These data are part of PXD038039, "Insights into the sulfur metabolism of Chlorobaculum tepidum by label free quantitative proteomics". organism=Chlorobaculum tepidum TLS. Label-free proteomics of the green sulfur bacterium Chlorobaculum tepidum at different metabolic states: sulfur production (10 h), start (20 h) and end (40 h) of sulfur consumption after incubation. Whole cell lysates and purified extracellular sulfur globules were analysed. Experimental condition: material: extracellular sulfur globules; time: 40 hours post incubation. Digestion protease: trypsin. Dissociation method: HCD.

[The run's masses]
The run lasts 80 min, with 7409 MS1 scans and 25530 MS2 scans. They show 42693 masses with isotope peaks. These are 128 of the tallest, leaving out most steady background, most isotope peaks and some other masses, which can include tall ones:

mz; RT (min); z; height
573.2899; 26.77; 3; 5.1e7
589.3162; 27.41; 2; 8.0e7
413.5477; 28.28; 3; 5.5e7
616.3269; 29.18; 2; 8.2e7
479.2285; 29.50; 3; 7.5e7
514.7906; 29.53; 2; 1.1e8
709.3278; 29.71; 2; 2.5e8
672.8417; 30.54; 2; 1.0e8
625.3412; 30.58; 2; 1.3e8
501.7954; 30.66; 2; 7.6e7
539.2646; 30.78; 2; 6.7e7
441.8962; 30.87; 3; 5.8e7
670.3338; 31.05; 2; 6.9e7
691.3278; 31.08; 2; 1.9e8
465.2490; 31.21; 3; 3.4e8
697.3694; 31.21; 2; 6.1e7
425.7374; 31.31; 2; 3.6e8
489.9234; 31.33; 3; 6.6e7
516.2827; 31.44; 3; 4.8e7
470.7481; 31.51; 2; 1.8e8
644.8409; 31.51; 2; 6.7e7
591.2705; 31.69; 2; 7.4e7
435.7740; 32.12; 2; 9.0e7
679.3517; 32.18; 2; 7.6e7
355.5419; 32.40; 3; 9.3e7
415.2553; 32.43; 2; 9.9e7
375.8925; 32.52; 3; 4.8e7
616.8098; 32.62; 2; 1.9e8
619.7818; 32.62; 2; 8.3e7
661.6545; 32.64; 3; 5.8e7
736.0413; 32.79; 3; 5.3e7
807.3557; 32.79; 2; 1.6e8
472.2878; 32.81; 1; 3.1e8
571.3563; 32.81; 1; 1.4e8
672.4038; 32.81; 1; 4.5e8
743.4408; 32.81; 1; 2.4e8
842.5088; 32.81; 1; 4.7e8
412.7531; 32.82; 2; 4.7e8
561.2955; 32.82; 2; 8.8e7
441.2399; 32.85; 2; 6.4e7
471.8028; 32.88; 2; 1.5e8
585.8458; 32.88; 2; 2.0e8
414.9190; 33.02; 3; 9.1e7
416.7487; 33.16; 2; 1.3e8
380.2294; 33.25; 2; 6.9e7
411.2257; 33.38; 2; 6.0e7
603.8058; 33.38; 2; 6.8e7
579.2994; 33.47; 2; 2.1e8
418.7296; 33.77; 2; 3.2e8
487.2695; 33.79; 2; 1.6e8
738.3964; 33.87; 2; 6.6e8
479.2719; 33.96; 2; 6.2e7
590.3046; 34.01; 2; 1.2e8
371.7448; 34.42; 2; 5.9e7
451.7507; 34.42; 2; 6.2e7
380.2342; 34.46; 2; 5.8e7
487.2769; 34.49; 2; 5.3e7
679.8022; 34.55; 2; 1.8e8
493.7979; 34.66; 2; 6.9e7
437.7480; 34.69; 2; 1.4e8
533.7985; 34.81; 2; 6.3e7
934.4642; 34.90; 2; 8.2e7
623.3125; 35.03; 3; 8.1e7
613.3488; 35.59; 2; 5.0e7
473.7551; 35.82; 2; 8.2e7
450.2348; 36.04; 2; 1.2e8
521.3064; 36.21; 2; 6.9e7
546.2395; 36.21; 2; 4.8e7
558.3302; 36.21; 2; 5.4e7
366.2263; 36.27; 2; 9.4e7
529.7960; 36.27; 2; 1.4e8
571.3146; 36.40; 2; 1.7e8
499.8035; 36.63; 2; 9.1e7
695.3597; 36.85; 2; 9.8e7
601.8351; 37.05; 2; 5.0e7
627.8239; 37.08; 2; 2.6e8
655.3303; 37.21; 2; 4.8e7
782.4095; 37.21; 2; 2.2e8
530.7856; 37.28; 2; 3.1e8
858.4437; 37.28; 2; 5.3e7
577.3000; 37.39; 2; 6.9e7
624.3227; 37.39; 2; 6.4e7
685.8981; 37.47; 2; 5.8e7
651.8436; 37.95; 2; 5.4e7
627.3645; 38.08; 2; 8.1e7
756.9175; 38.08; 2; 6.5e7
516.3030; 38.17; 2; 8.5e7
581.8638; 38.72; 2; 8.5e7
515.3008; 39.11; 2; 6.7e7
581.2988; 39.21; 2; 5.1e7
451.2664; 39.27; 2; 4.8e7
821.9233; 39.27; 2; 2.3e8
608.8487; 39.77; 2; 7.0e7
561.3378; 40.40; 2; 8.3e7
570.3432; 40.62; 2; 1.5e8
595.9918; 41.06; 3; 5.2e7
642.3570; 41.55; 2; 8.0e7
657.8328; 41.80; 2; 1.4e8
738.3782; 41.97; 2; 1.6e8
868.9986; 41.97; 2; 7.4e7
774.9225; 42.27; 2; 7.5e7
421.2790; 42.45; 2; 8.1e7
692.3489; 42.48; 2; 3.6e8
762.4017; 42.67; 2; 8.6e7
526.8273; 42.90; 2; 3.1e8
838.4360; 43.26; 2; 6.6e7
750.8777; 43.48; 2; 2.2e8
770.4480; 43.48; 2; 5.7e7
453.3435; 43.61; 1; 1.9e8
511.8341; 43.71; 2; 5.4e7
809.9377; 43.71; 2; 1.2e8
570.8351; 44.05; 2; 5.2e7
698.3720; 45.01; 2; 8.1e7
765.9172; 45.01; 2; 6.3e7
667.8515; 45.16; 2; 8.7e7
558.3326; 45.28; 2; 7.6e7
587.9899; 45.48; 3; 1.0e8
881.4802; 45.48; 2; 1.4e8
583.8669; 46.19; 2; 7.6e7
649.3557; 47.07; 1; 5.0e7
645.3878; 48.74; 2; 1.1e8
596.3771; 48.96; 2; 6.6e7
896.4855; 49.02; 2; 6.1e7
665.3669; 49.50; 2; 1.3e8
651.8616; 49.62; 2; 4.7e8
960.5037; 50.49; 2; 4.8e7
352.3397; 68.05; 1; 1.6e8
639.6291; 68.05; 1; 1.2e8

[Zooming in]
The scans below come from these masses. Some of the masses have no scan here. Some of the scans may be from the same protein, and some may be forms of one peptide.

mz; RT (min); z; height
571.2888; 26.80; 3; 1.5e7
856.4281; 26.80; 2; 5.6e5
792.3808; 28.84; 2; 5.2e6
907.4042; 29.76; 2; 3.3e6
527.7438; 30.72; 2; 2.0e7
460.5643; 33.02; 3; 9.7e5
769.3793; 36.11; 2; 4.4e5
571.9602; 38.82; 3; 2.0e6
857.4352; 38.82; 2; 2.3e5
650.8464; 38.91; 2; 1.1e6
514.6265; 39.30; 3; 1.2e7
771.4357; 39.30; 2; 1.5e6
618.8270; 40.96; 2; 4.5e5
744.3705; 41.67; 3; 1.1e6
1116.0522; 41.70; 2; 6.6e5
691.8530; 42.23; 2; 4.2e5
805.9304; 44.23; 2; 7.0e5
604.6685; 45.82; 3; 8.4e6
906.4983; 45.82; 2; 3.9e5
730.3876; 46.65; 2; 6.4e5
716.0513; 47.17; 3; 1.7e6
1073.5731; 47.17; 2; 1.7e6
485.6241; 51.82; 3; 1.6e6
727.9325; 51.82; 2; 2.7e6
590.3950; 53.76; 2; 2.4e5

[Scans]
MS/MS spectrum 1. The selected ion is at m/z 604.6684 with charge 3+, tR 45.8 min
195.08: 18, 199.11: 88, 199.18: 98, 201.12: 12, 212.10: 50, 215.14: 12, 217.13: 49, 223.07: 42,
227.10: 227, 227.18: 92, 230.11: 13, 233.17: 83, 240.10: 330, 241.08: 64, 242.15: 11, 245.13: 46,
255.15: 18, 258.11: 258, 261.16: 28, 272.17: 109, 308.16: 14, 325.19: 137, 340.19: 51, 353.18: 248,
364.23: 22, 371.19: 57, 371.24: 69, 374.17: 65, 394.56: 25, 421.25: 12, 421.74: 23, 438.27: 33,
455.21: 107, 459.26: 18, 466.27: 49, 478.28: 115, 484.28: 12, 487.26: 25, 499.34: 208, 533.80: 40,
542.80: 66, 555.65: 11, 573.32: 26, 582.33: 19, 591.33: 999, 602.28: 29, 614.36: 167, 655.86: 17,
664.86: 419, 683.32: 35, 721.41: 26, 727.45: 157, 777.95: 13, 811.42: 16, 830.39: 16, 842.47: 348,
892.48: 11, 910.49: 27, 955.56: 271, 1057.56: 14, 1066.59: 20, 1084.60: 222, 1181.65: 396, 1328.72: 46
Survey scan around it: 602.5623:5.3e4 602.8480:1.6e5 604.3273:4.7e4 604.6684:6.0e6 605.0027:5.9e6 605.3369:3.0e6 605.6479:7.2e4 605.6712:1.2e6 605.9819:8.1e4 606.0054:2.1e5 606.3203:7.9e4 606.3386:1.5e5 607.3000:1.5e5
Peak annotations:
y2 +PR: 272.17
y3 +V: 371.24
y4 +K: 499.34
y5 +D: 614.36
y6 +I: 727.45
y6²⁺: 364.23
y7 +D: 842.47
y7²⁺: 421.74
y8 +I: 955.56
y8²⁺: 478.28
y9 +E: 1084.60
y9²⁺: 542.80
y10 +P: 1181.65
y10²⁺: 591.33
y11 +F: 1328.72
y11²⁺: 664.86
y12²⁺ +I: 721.41
y13²⁺ +I: 777.95
b2 +EQ: 258.11
b3 +I: 371.19
b4 +I: 484.28
y2-NH3: 255.15
y9-H2O: 1066.59
y9-H2O²⁺: 533.80
y10-H2O²⁺: 582.33
y11-H2O²⁺: 655.86
b2-H2O: 240.10
b2-NH3: 241.08
b3-H2O: 353.18
b4-H2O: 466.27
a2: 230.11
internal PE-CO: 199.11
internal II-CO: 199.18
internal FP-CO: 217.13
internal PE: 227.10
internal II: 227.18
internal IF-CO: 233.17
internal QI: 242.15
internal FP: 245.13
internal IF: 261.16
internal PEI: 340.19
internal FPE: 374.17
internal PEID: 455.21
internal IFPE: 487.26
internal PEIDID: 683.32
ID: EQIIFPEIDIDKVPR
Probability correct: 99%
Alternative assignments: none close
Protein: Large ribosomal subunit protein uL5 (rplE, Q8KAI4)

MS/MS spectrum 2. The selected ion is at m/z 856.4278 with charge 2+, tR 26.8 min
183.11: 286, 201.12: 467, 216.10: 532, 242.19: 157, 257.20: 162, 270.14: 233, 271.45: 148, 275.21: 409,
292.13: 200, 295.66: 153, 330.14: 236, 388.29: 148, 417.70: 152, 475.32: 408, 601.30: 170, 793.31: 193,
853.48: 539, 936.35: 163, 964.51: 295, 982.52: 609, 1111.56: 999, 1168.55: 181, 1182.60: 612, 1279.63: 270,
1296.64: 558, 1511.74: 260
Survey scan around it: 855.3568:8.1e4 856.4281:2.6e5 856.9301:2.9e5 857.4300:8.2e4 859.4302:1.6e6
Peak annotations:
y2 +KK: 275.21
y3 +L: 388.29
y4 +S: 475.32
y7 +SYQ: 853.48
y8 +E: 982.52
y9 +E: 1111.56
y10 +A: 1182.60
y11 +N: 1296.64
y13 +SQ: 1511.74
b2 +VT: 201.12
b6: 601.30
y2-H2O: 257.20
y8-H2O: 964.51
y11-NH3: 1279.63
b2-H2O: 183.11
b3-H2O: 270.14
internal SQ: 216.10
internal LK: 242.19
internal YQ: 292.13
internal SQN: 330.14
ID: VTSQNAEESYQSLKK
Probability correct: 99%
Alternative assignments: none close
Protein: Probable chaperone protein ClpB 2 (clpB2, Q8KA87)

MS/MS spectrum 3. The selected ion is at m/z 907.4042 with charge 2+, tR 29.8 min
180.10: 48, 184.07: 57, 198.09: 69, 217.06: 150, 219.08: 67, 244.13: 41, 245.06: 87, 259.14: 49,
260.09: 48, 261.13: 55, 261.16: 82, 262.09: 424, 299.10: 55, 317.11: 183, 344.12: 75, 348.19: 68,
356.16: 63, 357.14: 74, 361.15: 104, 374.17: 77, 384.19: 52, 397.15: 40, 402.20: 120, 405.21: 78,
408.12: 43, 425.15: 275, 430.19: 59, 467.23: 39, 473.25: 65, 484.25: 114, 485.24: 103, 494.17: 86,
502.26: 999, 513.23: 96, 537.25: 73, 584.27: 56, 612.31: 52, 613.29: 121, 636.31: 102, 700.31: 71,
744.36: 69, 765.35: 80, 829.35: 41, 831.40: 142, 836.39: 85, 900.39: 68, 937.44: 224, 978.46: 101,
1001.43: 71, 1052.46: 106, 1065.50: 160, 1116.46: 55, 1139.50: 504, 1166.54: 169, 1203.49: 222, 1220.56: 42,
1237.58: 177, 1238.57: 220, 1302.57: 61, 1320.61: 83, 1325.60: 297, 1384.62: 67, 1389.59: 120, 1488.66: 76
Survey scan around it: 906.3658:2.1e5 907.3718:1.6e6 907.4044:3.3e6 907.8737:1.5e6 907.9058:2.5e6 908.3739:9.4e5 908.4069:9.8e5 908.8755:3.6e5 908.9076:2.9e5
Peak annotations:
y2 +NK: 261.16
y3 +S: 348.19
y4 +G: 405.21
y5 +P: 502.26
y7 +NQ: 744.36
y8 +S: 831.40
y9 +F: 978.46
y10 +S: 1065.50
y11 +T: 1166.54
y12 +A: 1237.58
y13 +M(ox): 1384.62
b4: 317.11
b5 +I: 430.19
y2-NH3: 244.13
y5-H2O: 484.25
y5-NH3: 485.24
y6-H2O: 612.31
y6-NH3: 613.29
y12-NH3: 1220.56
y13-CH4SO: 1320.61
b3-H2O: 184.07
b4-H2O: 299.10
b6-CH4SO: 513.23
b7-CH4SO: 584.27
a5: 402.20
internal SGD: 260.09
internal PGSN: 356.16
ID: GSGDIM(ox)ATSFSNQPGSNK
Probability correct: 99%
Alternative assignments: none close
Protein: YkuD domain-containing protein (CT1863, Q8KBC6)
Looks chimeric with: M(ox)NYSVSDTAEYGGM(ox)TR, charge 2, m/z 907.37; its peaks: b2 262.09, b3 425.15, y5 537.25, y6 700.31, y7 829.35, y8 900.39, y9 1001.43, y10 1116.46, y11 1203.49, y12 1302.57, y13 1389.59

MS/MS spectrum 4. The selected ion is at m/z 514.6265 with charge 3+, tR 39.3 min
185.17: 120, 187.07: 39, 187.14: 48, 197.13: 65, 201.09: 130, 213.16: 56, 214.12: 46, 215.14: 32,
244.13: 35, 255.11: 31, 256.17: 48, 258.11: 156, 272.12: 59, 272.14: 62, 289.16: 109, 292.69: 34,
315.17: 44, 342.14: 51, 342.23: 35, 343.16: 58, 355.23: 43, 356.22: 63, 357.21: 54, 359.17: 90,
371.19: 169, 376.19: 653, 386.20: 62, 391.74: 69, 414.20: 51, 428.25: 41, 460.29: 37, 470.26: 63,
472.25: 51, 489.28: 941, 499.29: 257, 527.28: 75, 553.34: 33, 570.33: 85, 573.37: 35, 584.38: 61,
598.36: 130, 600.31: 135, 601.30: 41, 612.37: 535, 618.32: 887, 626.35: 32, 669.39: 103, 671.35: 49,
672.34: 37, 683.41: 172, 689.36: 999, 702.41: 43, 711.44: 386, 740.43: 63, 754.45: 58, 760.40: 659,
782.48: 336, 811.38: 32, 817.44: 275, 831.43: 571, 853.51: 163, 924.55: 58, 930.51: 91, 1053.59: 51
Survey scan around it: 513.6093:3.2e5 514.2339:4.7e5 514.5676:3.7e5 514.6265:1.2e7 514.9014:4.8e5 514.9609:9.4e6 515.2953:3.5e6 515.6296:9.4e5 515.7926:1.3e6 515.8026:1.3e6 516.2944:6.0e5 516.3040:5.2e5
Peak annotations:
y2 +NR: 289.16
y3 +S: 376.19
y4 +L: 489.28
y5 +E: 618.32
y6 +A: 689.36
y7 +A: 760.40
y8 +A: 831.43
b3 +IKD: 357.21
b4 +A: 428.25
b5 +A: 499.29
b6 +L: 612.37
b7 +V: 711.44
b7²⁺: 356.22
b8 +A: 782.48
b8²⁺: 391.74
b9 +A: 853.51
b10 +A: 924.55
b11 +E: 1053.59
y2-NH3: 272.14
y3-NH3: 359.17
y4-NH3: 472.25
y5-H2O: 600.31
y6-H2O: 671.35
y6-NH3: 672.34
a6: 584.38
internal DA: 187.07
internal AE: 201.09
internal AAA: 214.12
internal KD: 244.13
internal AAL: 256.17
internal DAA: 258.11
internal AAE: 272.12
internal KDA: 315.17
internal AAAE: 343.16
internal AALV: 355.23
internal DAAL: 371.19
internal KDAA: 386.20
ID: IKDAALVAAAELSNR
Probability correct: 99%
Alternative assignments: none close
Protein: Probable chaperone protein ClpB 2 (clpB2, Q8KA87)
Looks chimeric with: VLDELTLAR, charge 2, m/z 515.30; its peaks: b2 213.16, y4 460.29, y5 573.37, y6 702.41, y7 817.44

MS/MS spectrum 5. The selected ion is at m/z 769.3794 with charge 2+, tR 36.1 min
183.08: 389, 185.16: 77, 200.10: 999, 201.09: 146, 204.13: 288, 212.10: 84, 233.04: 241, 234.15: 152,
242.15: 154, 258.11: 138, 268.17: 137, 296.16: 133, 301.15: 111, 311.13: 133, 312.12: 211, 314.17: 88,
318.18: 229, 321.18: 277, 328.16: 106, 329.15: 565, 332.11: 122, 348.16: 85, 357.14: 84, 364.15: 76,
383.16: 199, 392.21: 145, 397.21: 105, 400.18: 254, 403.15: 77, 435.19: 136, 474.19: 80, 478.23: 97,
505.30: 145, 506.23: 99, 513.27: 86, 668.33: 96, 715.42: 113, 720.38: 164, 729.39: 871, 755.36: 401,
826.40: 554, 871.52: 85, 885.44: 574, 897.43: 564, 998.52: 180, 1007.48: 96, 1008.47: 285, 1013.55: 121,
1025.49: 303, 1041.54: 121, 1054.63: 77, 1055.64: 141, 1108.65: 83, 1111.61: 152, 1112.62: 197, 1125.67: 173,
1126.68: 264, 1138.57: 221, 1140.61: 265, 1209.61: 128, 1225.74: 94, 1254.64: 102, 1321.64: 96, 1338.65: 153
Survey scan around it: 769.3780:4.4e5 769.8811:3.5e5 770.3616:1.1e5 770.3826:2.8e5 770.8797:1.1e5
Peak annotations:
y2 +SK: 234.15
y3 +S: 321.18
y4 +A: 392.21
y5 +L: 505.30
y6 +M(diox): 668.33
y7 +S: 755.36
y8 +A: 826.40
y9 +A: 897.43
y10 +Q: 1025.49
y11 +L: 1138.57
y12 +A: 1209.61
y13 +E: 1338.65
b2 +AQ: 200.10
b3 +E: 329.15
b4 +A: 400.18
b5 +L: 513.27
y10-H2O: 1007.48
y10-NH3: 1008.47
y13-NH3: 1321.64
b2-NH3: 183.08
b3-H2O: 311.13
b3-NH3: 312.12
b4-NH3: 383.16
a3: 301.15
internal EA: 201.09
internal LQ: 242.15
internal QE: 258.11
internal EAL-H2O: 296.16
internal EAL: 314.17
internal M(diox)LA: 348.16
internal SM(diox)L: 364.15
internal ASM(diox)L: 435.19
ID: AQEALQAASM(diox)LASSK
Probability correct: 90%
Alternative assignments: none close
Protein: Probable chaperone protein ClpB 2 (clpB2, Q8KA87)

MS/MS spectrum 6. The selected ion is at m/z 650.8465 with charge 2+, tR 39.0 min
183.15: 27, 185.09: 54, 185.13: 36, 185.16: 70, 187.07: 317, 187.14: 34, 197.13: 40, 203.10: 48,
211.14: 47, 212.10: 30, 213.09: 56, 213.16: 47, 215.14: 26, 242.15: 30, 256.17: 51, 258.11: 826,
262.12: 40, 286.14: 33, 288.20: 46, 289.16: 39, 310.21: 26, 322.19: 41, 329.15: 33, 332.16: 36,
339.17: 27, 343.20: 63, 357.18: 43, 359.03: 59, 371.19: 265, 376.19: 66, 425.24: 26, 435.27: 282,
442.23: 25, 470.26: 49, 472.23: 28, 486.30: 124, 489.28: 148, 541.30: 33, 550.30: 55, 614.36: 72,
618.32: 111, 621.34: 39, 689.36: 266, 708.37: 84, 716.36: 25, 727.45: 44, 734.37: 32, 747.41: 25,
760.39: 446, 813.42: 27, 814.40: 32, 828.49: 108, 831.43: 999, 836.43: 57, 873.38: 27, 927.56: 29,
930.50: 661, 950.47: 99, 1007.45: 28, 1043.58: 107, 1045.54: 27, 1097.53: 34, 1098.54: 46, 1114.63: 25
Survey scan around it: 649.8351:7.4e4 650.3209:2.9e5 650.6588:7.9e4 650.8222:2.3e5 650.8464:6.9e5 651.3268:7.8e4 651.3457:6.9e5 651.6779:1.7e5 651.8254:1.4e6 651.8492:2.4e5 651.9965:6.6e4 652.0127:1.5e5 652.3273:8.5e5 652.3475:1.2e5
Against scan 4, the neutral mass is about 241.18 Da lighter. Recurring here: that scan's y2, y3, y4, y5, y6, y7 and y8. Shifted by that mass: that scan's b4 to 187.07 (b2 here), b5 to 258.11 (b3 here), b6 to 371.19 (b4 here), b7 to 470.26 (b5 here), b8 to 541.30 (b6 here).
Peak annotations:
y2 +NR: 289.16
y3 +S: 376.19
y4 +L: 489.28
y5 +E: 618.32
y6 +A: 689.36
y7 +A: 760.39
y8 +A: 831.43
y9 +V: 930.50
y10 +L: 1043.58
y11 +A: 1114.63
b2 +DA: 187.07
b3 +A: 258.11
b4 +L: 371.19
b5 +V: 470.26
b6 +A: 541.30
y8-H2O: 813.42
y8-NH3: 814.40
a4: 343.20
internal AL: 185.13
internal LV-CO: 185.16
internal LV: 213.16
internal VAA: 242.15
internal AAL: 256.17
ID: DAALVAAAELSNR
Probability correct: 99%
Alternative assignments: none close
Protein: Probable chaperone protein ClpB 2 (clpB2, Q8KA87)

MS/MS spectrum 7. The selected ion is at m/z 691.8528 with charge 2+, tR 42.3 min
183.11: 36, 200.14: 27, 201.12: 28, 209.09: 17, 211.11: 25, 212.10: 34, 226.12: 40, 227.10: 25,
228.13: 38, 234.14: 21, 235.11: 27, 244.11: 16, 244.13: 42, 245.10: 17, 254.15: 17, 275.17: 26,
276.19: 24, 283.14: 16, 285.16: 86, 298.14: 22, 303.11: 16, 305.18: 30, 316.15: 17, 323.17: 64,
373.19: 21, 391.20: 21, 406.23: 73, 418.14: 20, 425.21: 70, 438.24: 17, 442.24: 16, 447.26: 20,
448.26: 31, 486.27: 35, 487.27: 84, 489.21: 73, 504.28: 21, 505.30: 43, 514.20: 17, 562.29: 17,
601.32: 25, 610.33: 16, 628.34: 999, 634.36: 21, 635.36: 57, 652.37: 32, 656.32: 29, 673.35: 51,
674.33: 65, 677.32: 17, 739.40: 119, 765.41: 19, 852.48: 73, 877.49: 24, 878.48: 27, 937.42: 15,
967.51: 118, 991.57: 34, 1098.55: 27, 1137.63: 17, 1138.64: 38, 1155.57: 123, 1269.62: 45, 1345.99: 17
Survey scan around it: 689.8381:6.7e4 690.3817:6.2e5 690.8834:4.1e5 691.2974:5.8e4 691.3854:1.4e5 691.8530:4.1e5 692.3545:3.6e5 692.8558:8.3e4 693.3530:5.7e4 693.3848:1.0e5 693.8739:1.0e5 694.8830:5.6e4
Peak annotations:
y3 +SAK: 305.18
y4 +T: 406.23
y5 +V: 505.30
y6 +F: 652.37
y7 +S: 739.40
y8 +I: 852.48
y9 +D: 967.51
y10 +M: 1098.55
y11 +G: 1155.57
y12 +N: 1269.62
b2 +IN: 228.13
b3 +G: 285.16
y2-NH3: 201.12
y6-H2O: 634.36
b2-NH3: 211.11
b5-NH3: 514.20
a2: 200.14
internal DIS-H2O: 298.14
internal NGM: 303.11
internal DIS: 316.15
internal NGMD: 418.14
internal ISFV: 447.26
ID: INGMDISFVTSAK
Probability correct: 99%
Alternative assignments: none close
Protein: Large ribosomal subunit protein uL5 (rplE, Q8KAI4)

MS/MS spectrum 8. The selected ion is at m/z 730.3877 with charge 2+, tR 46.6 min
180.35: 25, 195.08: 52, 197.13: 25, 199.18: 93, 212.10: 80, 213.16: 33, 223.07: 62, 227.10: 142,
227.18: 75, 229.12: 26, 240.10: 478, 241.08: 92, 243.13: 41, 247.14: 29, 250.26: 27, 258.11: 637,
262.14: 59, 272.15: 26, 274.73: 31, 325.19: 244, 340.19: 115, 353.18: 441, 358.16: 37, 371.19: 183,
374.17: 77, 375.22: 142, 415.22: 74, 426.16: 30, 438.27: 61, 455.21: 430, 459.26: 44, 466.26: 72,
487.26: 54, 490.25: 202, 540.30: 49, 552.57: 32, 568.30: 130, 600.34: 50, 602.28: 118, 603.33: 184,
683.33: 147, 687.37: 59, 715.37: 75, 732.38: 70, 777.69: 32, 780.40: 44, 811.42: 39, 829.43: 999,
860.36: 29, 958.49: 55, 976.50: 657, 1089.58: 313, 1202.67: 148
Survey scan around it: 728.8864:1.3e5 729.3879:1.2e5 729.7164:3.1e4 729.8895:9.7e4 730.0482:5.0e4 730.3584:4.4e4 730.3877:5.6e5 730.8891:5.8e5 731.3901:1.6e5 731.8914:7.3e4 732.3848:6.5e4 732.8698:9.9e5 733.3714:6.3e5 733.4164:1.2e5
Relative to scan 1, this peptide measures about 352.22 Da lighter. The peaks in common include scan 1's b2 and b3. Moved by the same mass: scan 1's y5 to 262.14 (y2 here), y6 to 375.22 (y3 here), y7 to 490.25 (y4 here), y8 to 603.33 (y5 here), y9 to 732.38 (y6 here).
Peak annotations:
y2 +DK: 262.14
y3 +I: 375.22
y4 +D: 490.25
y5 +I: 603.33
y6 +E: 732.38
y7 +P: 829.43
y7²⁺: 415.22
y8 +F: 976.50
y9 +I: 1089.58
y10 +I: 1202.67
b2 +EQ: 258.11
b3 +I: 371.19
y7-H2O: 811.42
y8-H2O: 958.49
b2-H2O: 240.10
b2-NH3: 241.08
b3-H2O: 353.18
b4-H2O: 466.26
internal II-CO: 199.18
internal PE: 227.10
internal II: 227.18
internal ID: 229.12
internal EI: 243.13
internal PEI: 340.19
internal EID: 358.16
internal FPE: 374.17
internal PEID: 455.21
internal IFPE: 487.26
internal PEIDI: 568.30
internal PEIDID: 683.33
ID: EQIIFPEIDIDK
Probability correct: 99%
Alternative assignments: none close
Protein: Large ribosomal subunit protein uL5 (rplE, Q8KAI4)

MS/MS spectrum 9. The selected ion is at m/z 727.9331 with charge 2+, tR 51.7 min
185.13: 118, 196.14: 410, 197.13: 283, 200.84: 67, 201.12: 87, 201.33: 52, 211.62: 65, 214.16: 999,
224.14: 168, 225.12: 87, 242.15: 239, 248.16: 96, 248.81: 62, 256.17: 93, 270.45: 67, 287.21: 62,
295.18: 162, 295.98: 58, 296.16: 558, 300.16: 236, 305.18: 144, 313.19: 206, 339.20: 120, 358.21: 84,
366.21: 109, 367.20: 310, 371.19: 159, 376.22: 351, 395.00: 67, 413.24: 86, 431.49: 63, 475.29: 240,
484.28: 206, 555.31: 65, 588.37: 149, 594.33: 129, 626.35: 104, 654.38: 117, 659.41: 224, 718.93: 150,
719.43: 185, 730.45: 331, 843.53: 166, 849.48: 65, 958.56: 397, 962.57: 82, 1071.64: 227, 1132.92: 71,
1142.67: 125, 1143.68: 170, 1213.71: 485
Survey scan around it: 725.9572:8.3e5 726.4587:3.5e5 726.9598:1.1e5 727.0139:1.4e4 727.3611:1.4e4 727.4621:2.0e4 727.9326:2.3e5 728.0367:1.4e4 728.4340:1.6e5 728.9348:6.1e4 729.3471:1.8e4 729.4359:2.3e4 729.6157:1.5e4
Peak annotations:
y2 +TK: 248.16
y3 +G: 305.18
y4 +A: 376.22
y5 +V: 475.29
y6 +L: 588.37
y7 +A: 659.41
y8 +A: 730.45
y9 +I: 843.53
y10 +D: 958.56
y11 +L: 1071.64
y12 +A: 1142.67
y13 +A: 1213.71
b2 +QI: 242.15
b3 +A: 313.19
y4-H2O: 358.21
b2-H2O: 224.14
b2-NH3: 225.12
b3-H2O: 295.18
b3-NH3: 296.16
b4-H2O: 366.21
b4-NH3: 367.20
b6-H2O: 594.33
b9-H2O: 849.48
b10-H2O: 962.57
a2: 214.16
p-H2O²⁺: 718.93
internal IA: 185.13
internal IAA: 256.17
internal ALD: 300.16
internal AALD: 371.19
internal ALDI: 413.24
p-H2O²⁺ 13C: 719.43
y12 13C: 1143.68
ID: QIAALDIAALVAGTK
Probability correct: 99%
Alternative assignments: none close
Protein: Probable chaperone protein ClpB 2 (clpB2, Q8KA87)

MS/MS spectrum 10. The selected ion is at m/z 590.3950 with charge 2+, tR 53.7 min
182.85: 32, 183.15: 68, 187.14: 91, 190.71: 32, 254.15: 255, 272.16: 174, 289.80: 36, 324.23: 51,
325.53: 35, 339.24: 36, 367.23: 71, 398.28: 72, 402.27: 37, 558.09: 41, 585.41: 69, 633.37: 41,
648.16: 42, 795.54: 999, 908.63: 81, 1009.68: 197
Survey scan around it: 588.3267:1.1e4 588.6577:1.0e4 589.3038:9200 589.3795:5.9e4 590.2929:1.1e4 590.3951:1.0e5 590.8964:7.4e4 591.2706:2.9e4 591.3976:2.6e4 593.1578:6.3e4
Peak annotations:
y5: 585.41
y7 +PL: 795.54
y7²⁺: 398.28
y8 +I: 908.63
y9 +T: 1009.68
b3 +AVT: 272.16
b3-H2O: 254.15
b4-H2O: 367.23
internal IPL: 324.23
ID: AVTIPLLILAR
Probability correct: 90%
Alternative assignments: none close
Protein: Drug resistance protein, putative (CT0992, Q8KDQ3)

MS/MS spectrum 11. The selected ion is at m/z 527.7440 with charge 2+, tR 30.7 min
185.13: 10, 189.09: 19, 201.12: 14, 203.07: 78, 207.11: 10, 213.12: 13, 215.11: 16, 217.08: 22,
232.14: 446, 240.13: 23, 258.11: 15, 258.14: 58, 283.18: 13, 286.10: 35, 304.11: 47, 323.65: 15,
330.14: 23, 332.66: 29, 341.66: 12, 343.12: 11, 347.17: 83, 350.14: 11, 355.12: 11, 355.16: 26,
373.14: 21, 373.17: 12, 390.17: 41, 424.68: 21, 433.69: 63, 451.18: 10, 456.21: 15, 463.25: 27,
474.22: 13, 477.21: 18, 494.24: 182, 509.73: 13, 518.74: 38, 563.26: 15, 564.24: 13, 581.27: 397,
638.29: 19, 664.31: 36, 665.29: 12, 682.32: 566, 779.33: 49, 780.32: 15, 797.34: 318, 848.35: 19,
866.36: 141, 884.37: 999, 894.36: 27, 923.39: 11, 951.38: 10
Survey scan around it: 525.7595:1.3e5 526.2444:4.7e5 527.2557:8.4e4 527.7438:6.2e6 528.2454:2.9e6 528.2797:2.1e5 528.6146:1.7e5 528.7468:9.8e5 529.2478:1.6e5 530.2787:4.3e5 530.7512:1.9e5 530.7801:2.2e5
Peak annotations:
y2 +GR: 232.14
y3 +D: 347.17
y4 +F: 494.24
y5 +S: 581.27
y6 +T: 682.32
y6²⁺: 341.66
y7 +D: 797.34
y8 +S: 884.37
b3 +GLS: 258.14
b4 +D: 373.17
b5 +T: 474.22
y2-NH3: 215.11
y3-NH3: 330.14
y4-NH3: 477.21
y5-H2O: 563.26
y5-NH3: 564.24
y6-H2O: 664.31
y6-NH3: 665.29
y6-H2O²⁺: 332.66
y7-H2O: 779.33
y7-NH3: 780.32
y7-H2O²⁺: 390.17
y8-H2O: 866.36
y8-H2O²⁺: 433.69
b3-H2O: 240.13
b4-H2O: 355.16
b5-H2O: 456.21
p-H2O²⁺: 518.74
internal TS: 189.09
internal LS: 201.12
internal SD: 203.07
internal DT: 217.08
internal SDT-H2O: 286.10
internal SDT: 304.11
internal SFD: 350.14
internal DTSF: 451.18
ID: GLSDTSFDGR
Probability correct: 99%
Alternative assignments: none close
Protein: Large ribosomal subunit protein uL5 (rplE, Q8KAI4)

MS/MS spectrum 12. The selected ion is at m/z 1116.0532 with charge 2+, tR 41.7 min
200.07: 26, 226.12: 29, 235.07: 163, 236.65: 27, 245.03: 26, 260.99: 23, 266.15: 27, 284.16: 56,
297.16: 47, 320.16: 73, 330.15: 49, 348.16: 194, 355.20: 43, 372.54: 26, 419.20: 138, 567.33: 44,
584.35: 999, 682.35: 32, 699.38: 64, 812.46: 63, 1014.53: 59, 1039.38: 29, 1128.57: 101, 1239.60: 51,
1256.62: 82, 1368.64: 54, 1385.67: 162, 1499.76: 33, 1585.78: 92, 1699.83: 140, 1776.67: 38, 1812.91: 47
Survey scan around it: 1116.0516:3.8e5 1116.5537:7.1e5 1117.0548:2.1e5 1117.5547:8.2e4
Peak annotations:
y5: 584.35
y6 +D: 699.38
y7 +I: 812.46
y9 +SD: 1014.53
y10 +N: 1128.57
y11 +Q: 1256.62
y12 +E: 1385.67
y14 +SI: 1585.78
y15 +N: 1699.83
y16 +I: 1812.91
b2 +M(ox)S: 235.07
b3 +L: 348.16
b4 +A: 419.20
y5-NH3: 567.33
y6-NH3: 682.35
y11-NH3: 1239.60
y12-NH3: 1368.64
b3-CH4SO: 284.16
b3-H2O: 330.15
b4-CH4SO: 355.20
a3: 320.16
internal PQ: 226.12
internal PQA: 297.16
ID: M(ox)SLAINSIEQNSDIDPQALR
Probability correct: 99%
Alternative assignments: none close
Protein: YkuD domain-containing protein (CT1863, Q8KBC6)

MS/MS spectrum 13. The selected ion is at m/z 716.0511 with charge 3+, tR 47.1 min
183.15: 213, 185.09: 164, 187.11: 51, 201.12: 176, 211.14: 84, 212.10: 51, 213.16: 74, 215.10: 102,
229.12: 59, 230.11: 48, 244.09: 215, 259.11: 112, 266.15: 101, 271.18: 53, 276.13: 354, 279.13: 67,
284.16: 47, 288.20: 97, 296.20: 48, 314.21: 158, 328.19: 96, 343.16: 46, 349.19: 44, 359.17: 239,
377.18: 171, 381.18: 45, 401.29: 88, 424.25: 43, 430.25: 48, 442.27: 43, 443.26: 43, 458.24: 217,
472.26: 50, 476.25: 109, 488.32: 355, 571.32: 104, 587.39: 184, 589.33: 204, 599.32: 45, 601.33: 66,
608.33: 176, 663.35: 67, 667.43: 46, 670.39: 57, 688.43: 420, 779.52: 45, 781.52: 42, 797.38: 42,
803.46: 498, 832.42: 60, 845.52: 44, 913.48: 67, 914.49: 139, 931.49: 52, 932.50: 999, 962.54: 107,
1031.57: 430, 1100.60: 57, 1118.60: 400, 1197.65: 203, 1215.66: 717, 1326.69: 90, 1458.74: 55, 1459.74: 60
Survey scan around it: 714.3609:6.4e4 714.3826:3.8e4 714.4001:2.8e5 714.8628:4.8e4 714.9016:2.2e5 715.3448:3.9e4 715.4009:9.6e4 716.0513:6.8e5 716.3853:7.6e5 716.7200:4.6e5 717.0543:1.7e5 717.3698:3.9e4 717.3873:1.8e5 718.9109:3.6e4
Peak annotations:
y2 +LR: 288.20
y3 +I: 401.29
y4 +S: 488.32
y5 +V: 587.39
y6 +T: 688.43
y7 +D: 803.46
y8 +E: 932.50
y9 +V: 1031.57
y10 +S: 1118.60
y11 +P: 1215.66
y11²⁺: 608.33
y13 +DQ: 1458.74
b2 +FQ: 276.13
b3 +T: 377.18
b4 +V: 476.25
b5 +I: 589.33
b8 +VDQ: 931.49
y2-NH3: 271.18
y8-H2O: 914.49
y10-H2O: 1100.60
y11-H2O: 1197.65
y11-H2O²⁺: 599.32
y12-NH3: 1326.69
y12-H2O²⁺: 663.35
b2-NH3: 259.11
b3-H2O: 359.17
b4-H2O: 458.24
b5-H2O: 571.32
b6-H2O: 670.39
b8-H2O: 913.48
a3: 349.19
internal PS: 185.09
internal SV: 187.11
internal TV: 201.12
internal QT-H2O: 212.10
internal VI: 213.16
internal VD: 215.10
internal VE: 229.12
internal QT: 230.11
internal DQ: 244.09
internal PSV-H2O: 266.15
internal PSV: 284.16
internal TVI-H2O: 296.20
internal TVI: 314.21
internal IVD: 328.19
internal VDQ: 343.16
internal QTVI: 442.27
y13 13C: 1459.74
ID: FQTVIVDQPSVEDTVSILR
Probability correct: 99%
Alternative assignments: none close
Protein: Probable chaperone protein ClpB 2 (clpB2, Q8KA87)

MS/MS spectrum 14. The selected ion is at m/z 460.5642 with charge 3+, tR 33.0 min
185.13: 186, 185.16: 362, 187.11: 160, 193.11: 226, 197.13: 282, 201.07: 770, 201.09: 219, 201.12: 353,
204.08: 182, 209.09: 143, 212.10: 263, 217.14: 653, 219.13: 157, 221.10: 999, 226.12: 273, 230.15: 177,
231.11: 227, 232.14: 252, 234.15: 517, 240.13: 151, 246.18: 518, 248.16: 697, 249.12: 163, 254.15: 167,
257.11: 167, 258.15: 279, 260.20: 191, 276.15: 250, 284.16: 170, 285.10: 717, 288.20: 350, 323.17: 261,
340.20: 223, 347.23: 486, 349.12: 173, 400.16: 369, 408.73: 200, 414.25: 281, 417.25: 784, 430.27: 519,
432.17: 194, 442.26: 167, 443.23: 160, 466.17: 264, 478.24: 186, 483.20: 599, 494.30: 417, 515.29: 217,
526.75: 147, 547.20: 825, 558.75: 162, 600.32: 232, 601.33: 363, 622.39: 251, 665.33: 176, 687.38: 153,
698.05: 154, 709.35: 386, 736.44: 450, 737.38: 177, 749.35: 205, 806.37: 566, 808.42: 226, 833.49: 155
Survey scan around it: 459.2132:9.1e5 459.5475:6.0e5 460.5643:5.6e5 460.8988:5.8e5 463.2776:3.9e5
Peak annotations:
y2 +VK: 246.18
y3 +T: 347.23
y4 +F: 494.30
y5 +K: 622.39
y6 +N: 736.44
y7 +P: 833.49
y7²⁺: 417.25
b2 +M(ox)H: 285.10
b3 +F: 432.17
b4 +D: 547.20
y7-NH3²⁺: 408.73
b2-CH4SO: 221.10
b4-CH4SO: 483.20
b9-H2O²⁺: 558.75
a2: 257.11
internal PNK: 340.20
internal HFD: 400.16
internal PNKFTV: 687.38
ID: M(ox)HFDPNKFTVK
Probability correct: 99%
Alternative assignments: none close
Protein: Probable chaperone protein ClpB 2 (clpB2, Q8KA87)

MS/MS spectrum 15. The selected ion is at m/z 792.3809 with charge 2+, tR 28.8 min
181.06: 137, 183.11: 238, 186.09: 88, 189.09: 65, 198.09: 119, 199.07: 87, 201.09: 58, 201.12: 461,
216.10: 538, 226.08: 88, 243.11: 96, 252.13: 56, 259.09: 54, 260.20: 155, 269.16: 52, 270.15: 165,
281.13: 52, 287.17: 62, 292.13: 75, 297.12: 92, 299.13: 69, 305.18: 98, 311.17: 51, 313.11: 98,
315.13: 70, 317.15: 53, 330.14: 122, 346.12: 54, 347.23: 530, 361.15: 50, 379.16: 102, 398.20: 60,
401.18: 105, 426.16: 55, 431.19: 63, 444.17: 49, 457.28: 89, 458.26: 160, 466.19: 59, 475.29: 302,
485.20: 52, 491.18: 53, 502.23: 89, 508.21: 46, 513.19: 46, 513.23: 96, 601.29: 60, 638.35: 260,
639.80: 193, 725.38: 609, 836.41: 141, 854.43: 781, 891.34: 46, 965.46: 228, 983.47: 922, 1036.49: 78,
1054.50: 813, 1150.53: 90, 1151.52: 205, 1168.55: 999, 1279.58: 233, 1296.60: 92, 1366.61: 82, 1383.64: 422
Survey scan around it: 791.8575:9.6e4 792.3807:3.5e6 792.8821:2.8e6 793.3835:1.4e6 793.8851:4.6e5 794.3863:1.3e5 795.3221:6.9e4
Against scan 2, this peptide measures about 128.09 Da lighter. Shared peaks include scan 2's b2 and b6. Moved by the same mass: scan 2's y3 to 260.20 (y2 here), y4 to 347.23 (y3 here), y7 to 725.38 (y6 here), y8 to 854.43 (y7 here), y9 to 983.47 (y8 here).
Peak annotations:
y2 +LK: 260.20
y3 +S: 347.23
y4 +Q: 475.29
y5 +Y: 638.35
y6 +S: 725.38
y7 +E: 854.43
y8 +E: 983.47
y9 +A: 1054.50
y10 +N: 1168.55
y11 +Q: 1296.60
y12 +S: 1383.64
b2 +VT: 201.12
b6: 601.29
y4-H2O: 457.28
y4-NH3: 458.26
y7-H2O: 836.41
y8-H2O: 965.46
y9-H2O: 1036.49
y10-H2O: 1150.53
y10-NH3: 1151.52
y11-NH3: 1279.58
y11-H2O²⁺: 639.80
y12-NH3: 1366.61
b2-H2O: 183.11
b3-H2O: 270.15
b4-H2O: 398.20
b5-NH3: 513.23
internal NA: 186.09
internal TS: 189.09
internal SQ-H2O: 198.09
internal AE: 201.09
internal SQ: 216.10
internal QN: 243.11
internal EE: 259.09
internal YQ: 292.13
internal NAE-H2O: 297.12
internal TSQ-H2O: 299.13
internal NAE: 315.13
internal TSQ: 317.15
internal SQN: 330.14
internal EES: 346.12
internal SYQ-H2O: 361.15
internal SYQ: 379.16
internal SQNA: 401.18
internal TSQN: 431.19
internal NAEE: 444.17
internal SYQS: 466.19
internal ESYQ: 508.21
ID: VTSQNAEESYQSLK
Probability correct: 99%
Alternative assignments: none close
Protein: Probable chaperone protein ClpB 2 (clpB2, Q8KA87)

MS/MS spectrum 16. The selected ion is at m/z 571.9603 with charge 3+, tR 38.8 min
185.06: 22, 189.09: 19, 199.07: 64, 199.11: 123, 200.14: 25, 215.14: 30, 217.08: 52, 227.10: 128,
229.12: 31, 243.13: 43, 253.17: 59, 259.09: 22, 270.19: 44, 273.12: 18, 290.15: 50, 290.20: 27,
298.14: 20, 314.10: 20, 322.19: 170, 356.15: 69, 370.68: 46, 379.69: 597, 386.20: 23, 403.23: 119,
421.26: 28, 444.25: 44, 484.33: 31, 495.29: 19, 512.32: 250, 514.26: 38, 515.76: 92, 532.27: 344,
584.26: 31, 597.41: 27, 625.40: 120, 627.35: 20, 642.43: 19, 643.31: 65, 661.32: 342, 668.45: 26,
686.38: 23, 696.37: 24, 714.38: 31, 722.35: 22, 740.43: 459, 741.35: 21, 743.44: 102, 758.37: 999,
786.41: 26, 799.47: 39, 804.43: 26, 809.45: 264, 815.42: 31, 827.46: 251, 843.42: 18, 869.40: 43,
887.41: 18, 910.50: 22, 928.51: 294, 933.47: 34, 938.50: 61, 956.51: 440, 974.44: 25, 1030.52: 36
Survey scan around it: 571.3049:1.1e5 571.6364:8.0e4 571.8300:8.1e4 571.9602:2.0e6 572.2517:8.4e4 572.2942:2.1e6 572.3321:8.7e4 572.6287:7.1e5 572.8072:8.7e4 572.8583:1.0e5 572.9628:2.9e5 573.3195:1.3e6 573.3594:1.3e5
Peak annotations:
y2 +DR: 290.15
y3 +L: 403.23
y4 +E: 532.27
y5 +E: 661.32
y6 +P: 758.37
y6²⁺: 379.69
y7 +E: 887.41
y8 +S: 974.44
b2 +LR: 270.19
b4 +LE: 512.32
b5 +I: 625.40
b6 +D: 740.43
b7 +S: 827.46
b8 +E: 956.51
y2-NH3: 273.12
y3-NH3: 386.20
y4-H2O: 514.26
y5-H2O: 643.31
y6-NH3: 741.35
y6-H2O²⁺: 370.68
y7-H2O: 869.40
b2-NH3: 253.17
b4-NH3: 495.29
b7-H2O: 809.45
b8-H2O: 938.50
a4: 484.33
a5: 597.41
a7: 799.47
a8: 928.51
internal SE-CO: 189.09
internal SE-H2O: 199.07
internal EP-CO: 199.11
internal LE-CO: 215.14
internal SE: 217.08
internal EP: 227.10
internal ID: 229.12
internal LE: 243.13
internal EE: 259.09
internal EPE: 356.15
internal PEELD: 584.26
ID: LRLEIDSEPEELDR
Probability correct: 99%
Alternative assignments: none close
Protein: Probable chaperone protein ClpB 2 (clpB2, Q8KA87)

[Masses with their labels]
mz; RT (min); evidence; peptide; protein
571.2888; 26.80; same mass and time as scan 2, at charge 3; VTSQNAEESYQSLKK; clpB2
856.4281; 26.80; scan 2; VTSQNAEESYQSLKK; clpB2
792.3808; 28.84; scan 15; VTSQNAEESYQSLK; clpB2
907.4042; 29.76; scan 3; GSGDIM(ox)ATSFSNQPGSNK; YkuD domain-containing protein (Q8KBC6)
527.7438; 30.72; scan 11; GLSDTSFDGR; rplE
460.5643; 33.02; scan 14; M(ox)HFDPNKFTVK; clpB2
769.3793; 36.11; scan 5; AQEALQAASM(diox)LASSK; clpB2
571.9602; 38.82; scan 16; LRLEIDSEPEELDR; clpB2
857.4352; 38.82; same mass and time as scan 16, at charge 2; LRLEIDSEPEELDR; clpB2
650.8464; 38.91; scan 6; DAALVAAAELSNR; clpB2
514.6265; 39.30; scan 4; IKDAALVAAAELSNR; clpB2
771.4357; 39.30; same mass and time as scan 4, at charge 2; IKDAALVAAAELSNR; clpB2
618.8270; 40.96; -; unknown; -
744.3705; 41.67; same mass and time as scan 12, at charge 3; M(ox)SLAINSIEQNSDIDPQALR; YkuD domain-containing protein (Q8KBC6)
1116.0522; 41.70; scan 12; M(ox)SLAINSIEQNSDIDPQALR; YkuD domain-containing protein (Q8KBC6)
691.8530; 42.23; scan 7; INGMDISFVTSAK; rplE
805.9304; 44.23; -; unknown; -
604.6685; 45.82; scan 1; EQIIFPEIDIDKVPR; rplE
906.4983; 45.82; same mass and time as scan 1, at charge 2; EQIIFPEIDIDKVPR; rplE
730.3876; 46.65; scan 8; EQIIFPEIDIDK; rplE
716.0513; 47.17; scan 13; FQTVIVDQPSVEDTVSILR; clpB2
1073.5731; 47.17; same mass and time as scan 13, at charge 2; FQTVIVDQPSVEDTVSILR; clpB2
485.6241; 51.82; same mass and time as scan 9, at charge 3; QIAALDIAALVAGTK; clpB2
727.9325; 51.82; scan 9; QIAALDIAALVAGTK; clpB2
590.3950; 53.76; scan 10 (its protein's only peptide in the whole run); AVTIPLLILAR; Drug resistance protein, putative (Q8KDQ3) (rests on one peptide)

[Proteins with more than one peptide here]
- Scans 1, 7, 8 and 11: 4 peptides of Large ribosomal subunit protein uL5 (rplE, Q8KAI4). These scans cover residues 117-126 and 135-162 of its 183 residues.
- Scans 2, 4, 5, 6, 9, 13, 14, 15 and 16: 9 peptides of Probable chaperone protein ClpB 2 (clpB2, Q8KA87). These scans cover residues 1-26, 152-166, 239-253, 336-354, 368-382 and 404-417 of its 442 residues.
- Scans 3 and 12: 2 peptides of YkuD domain-containing protein (CT1863, Q8KBC6). These scans cover residues 1-20 and 76-93 of its 208 residues.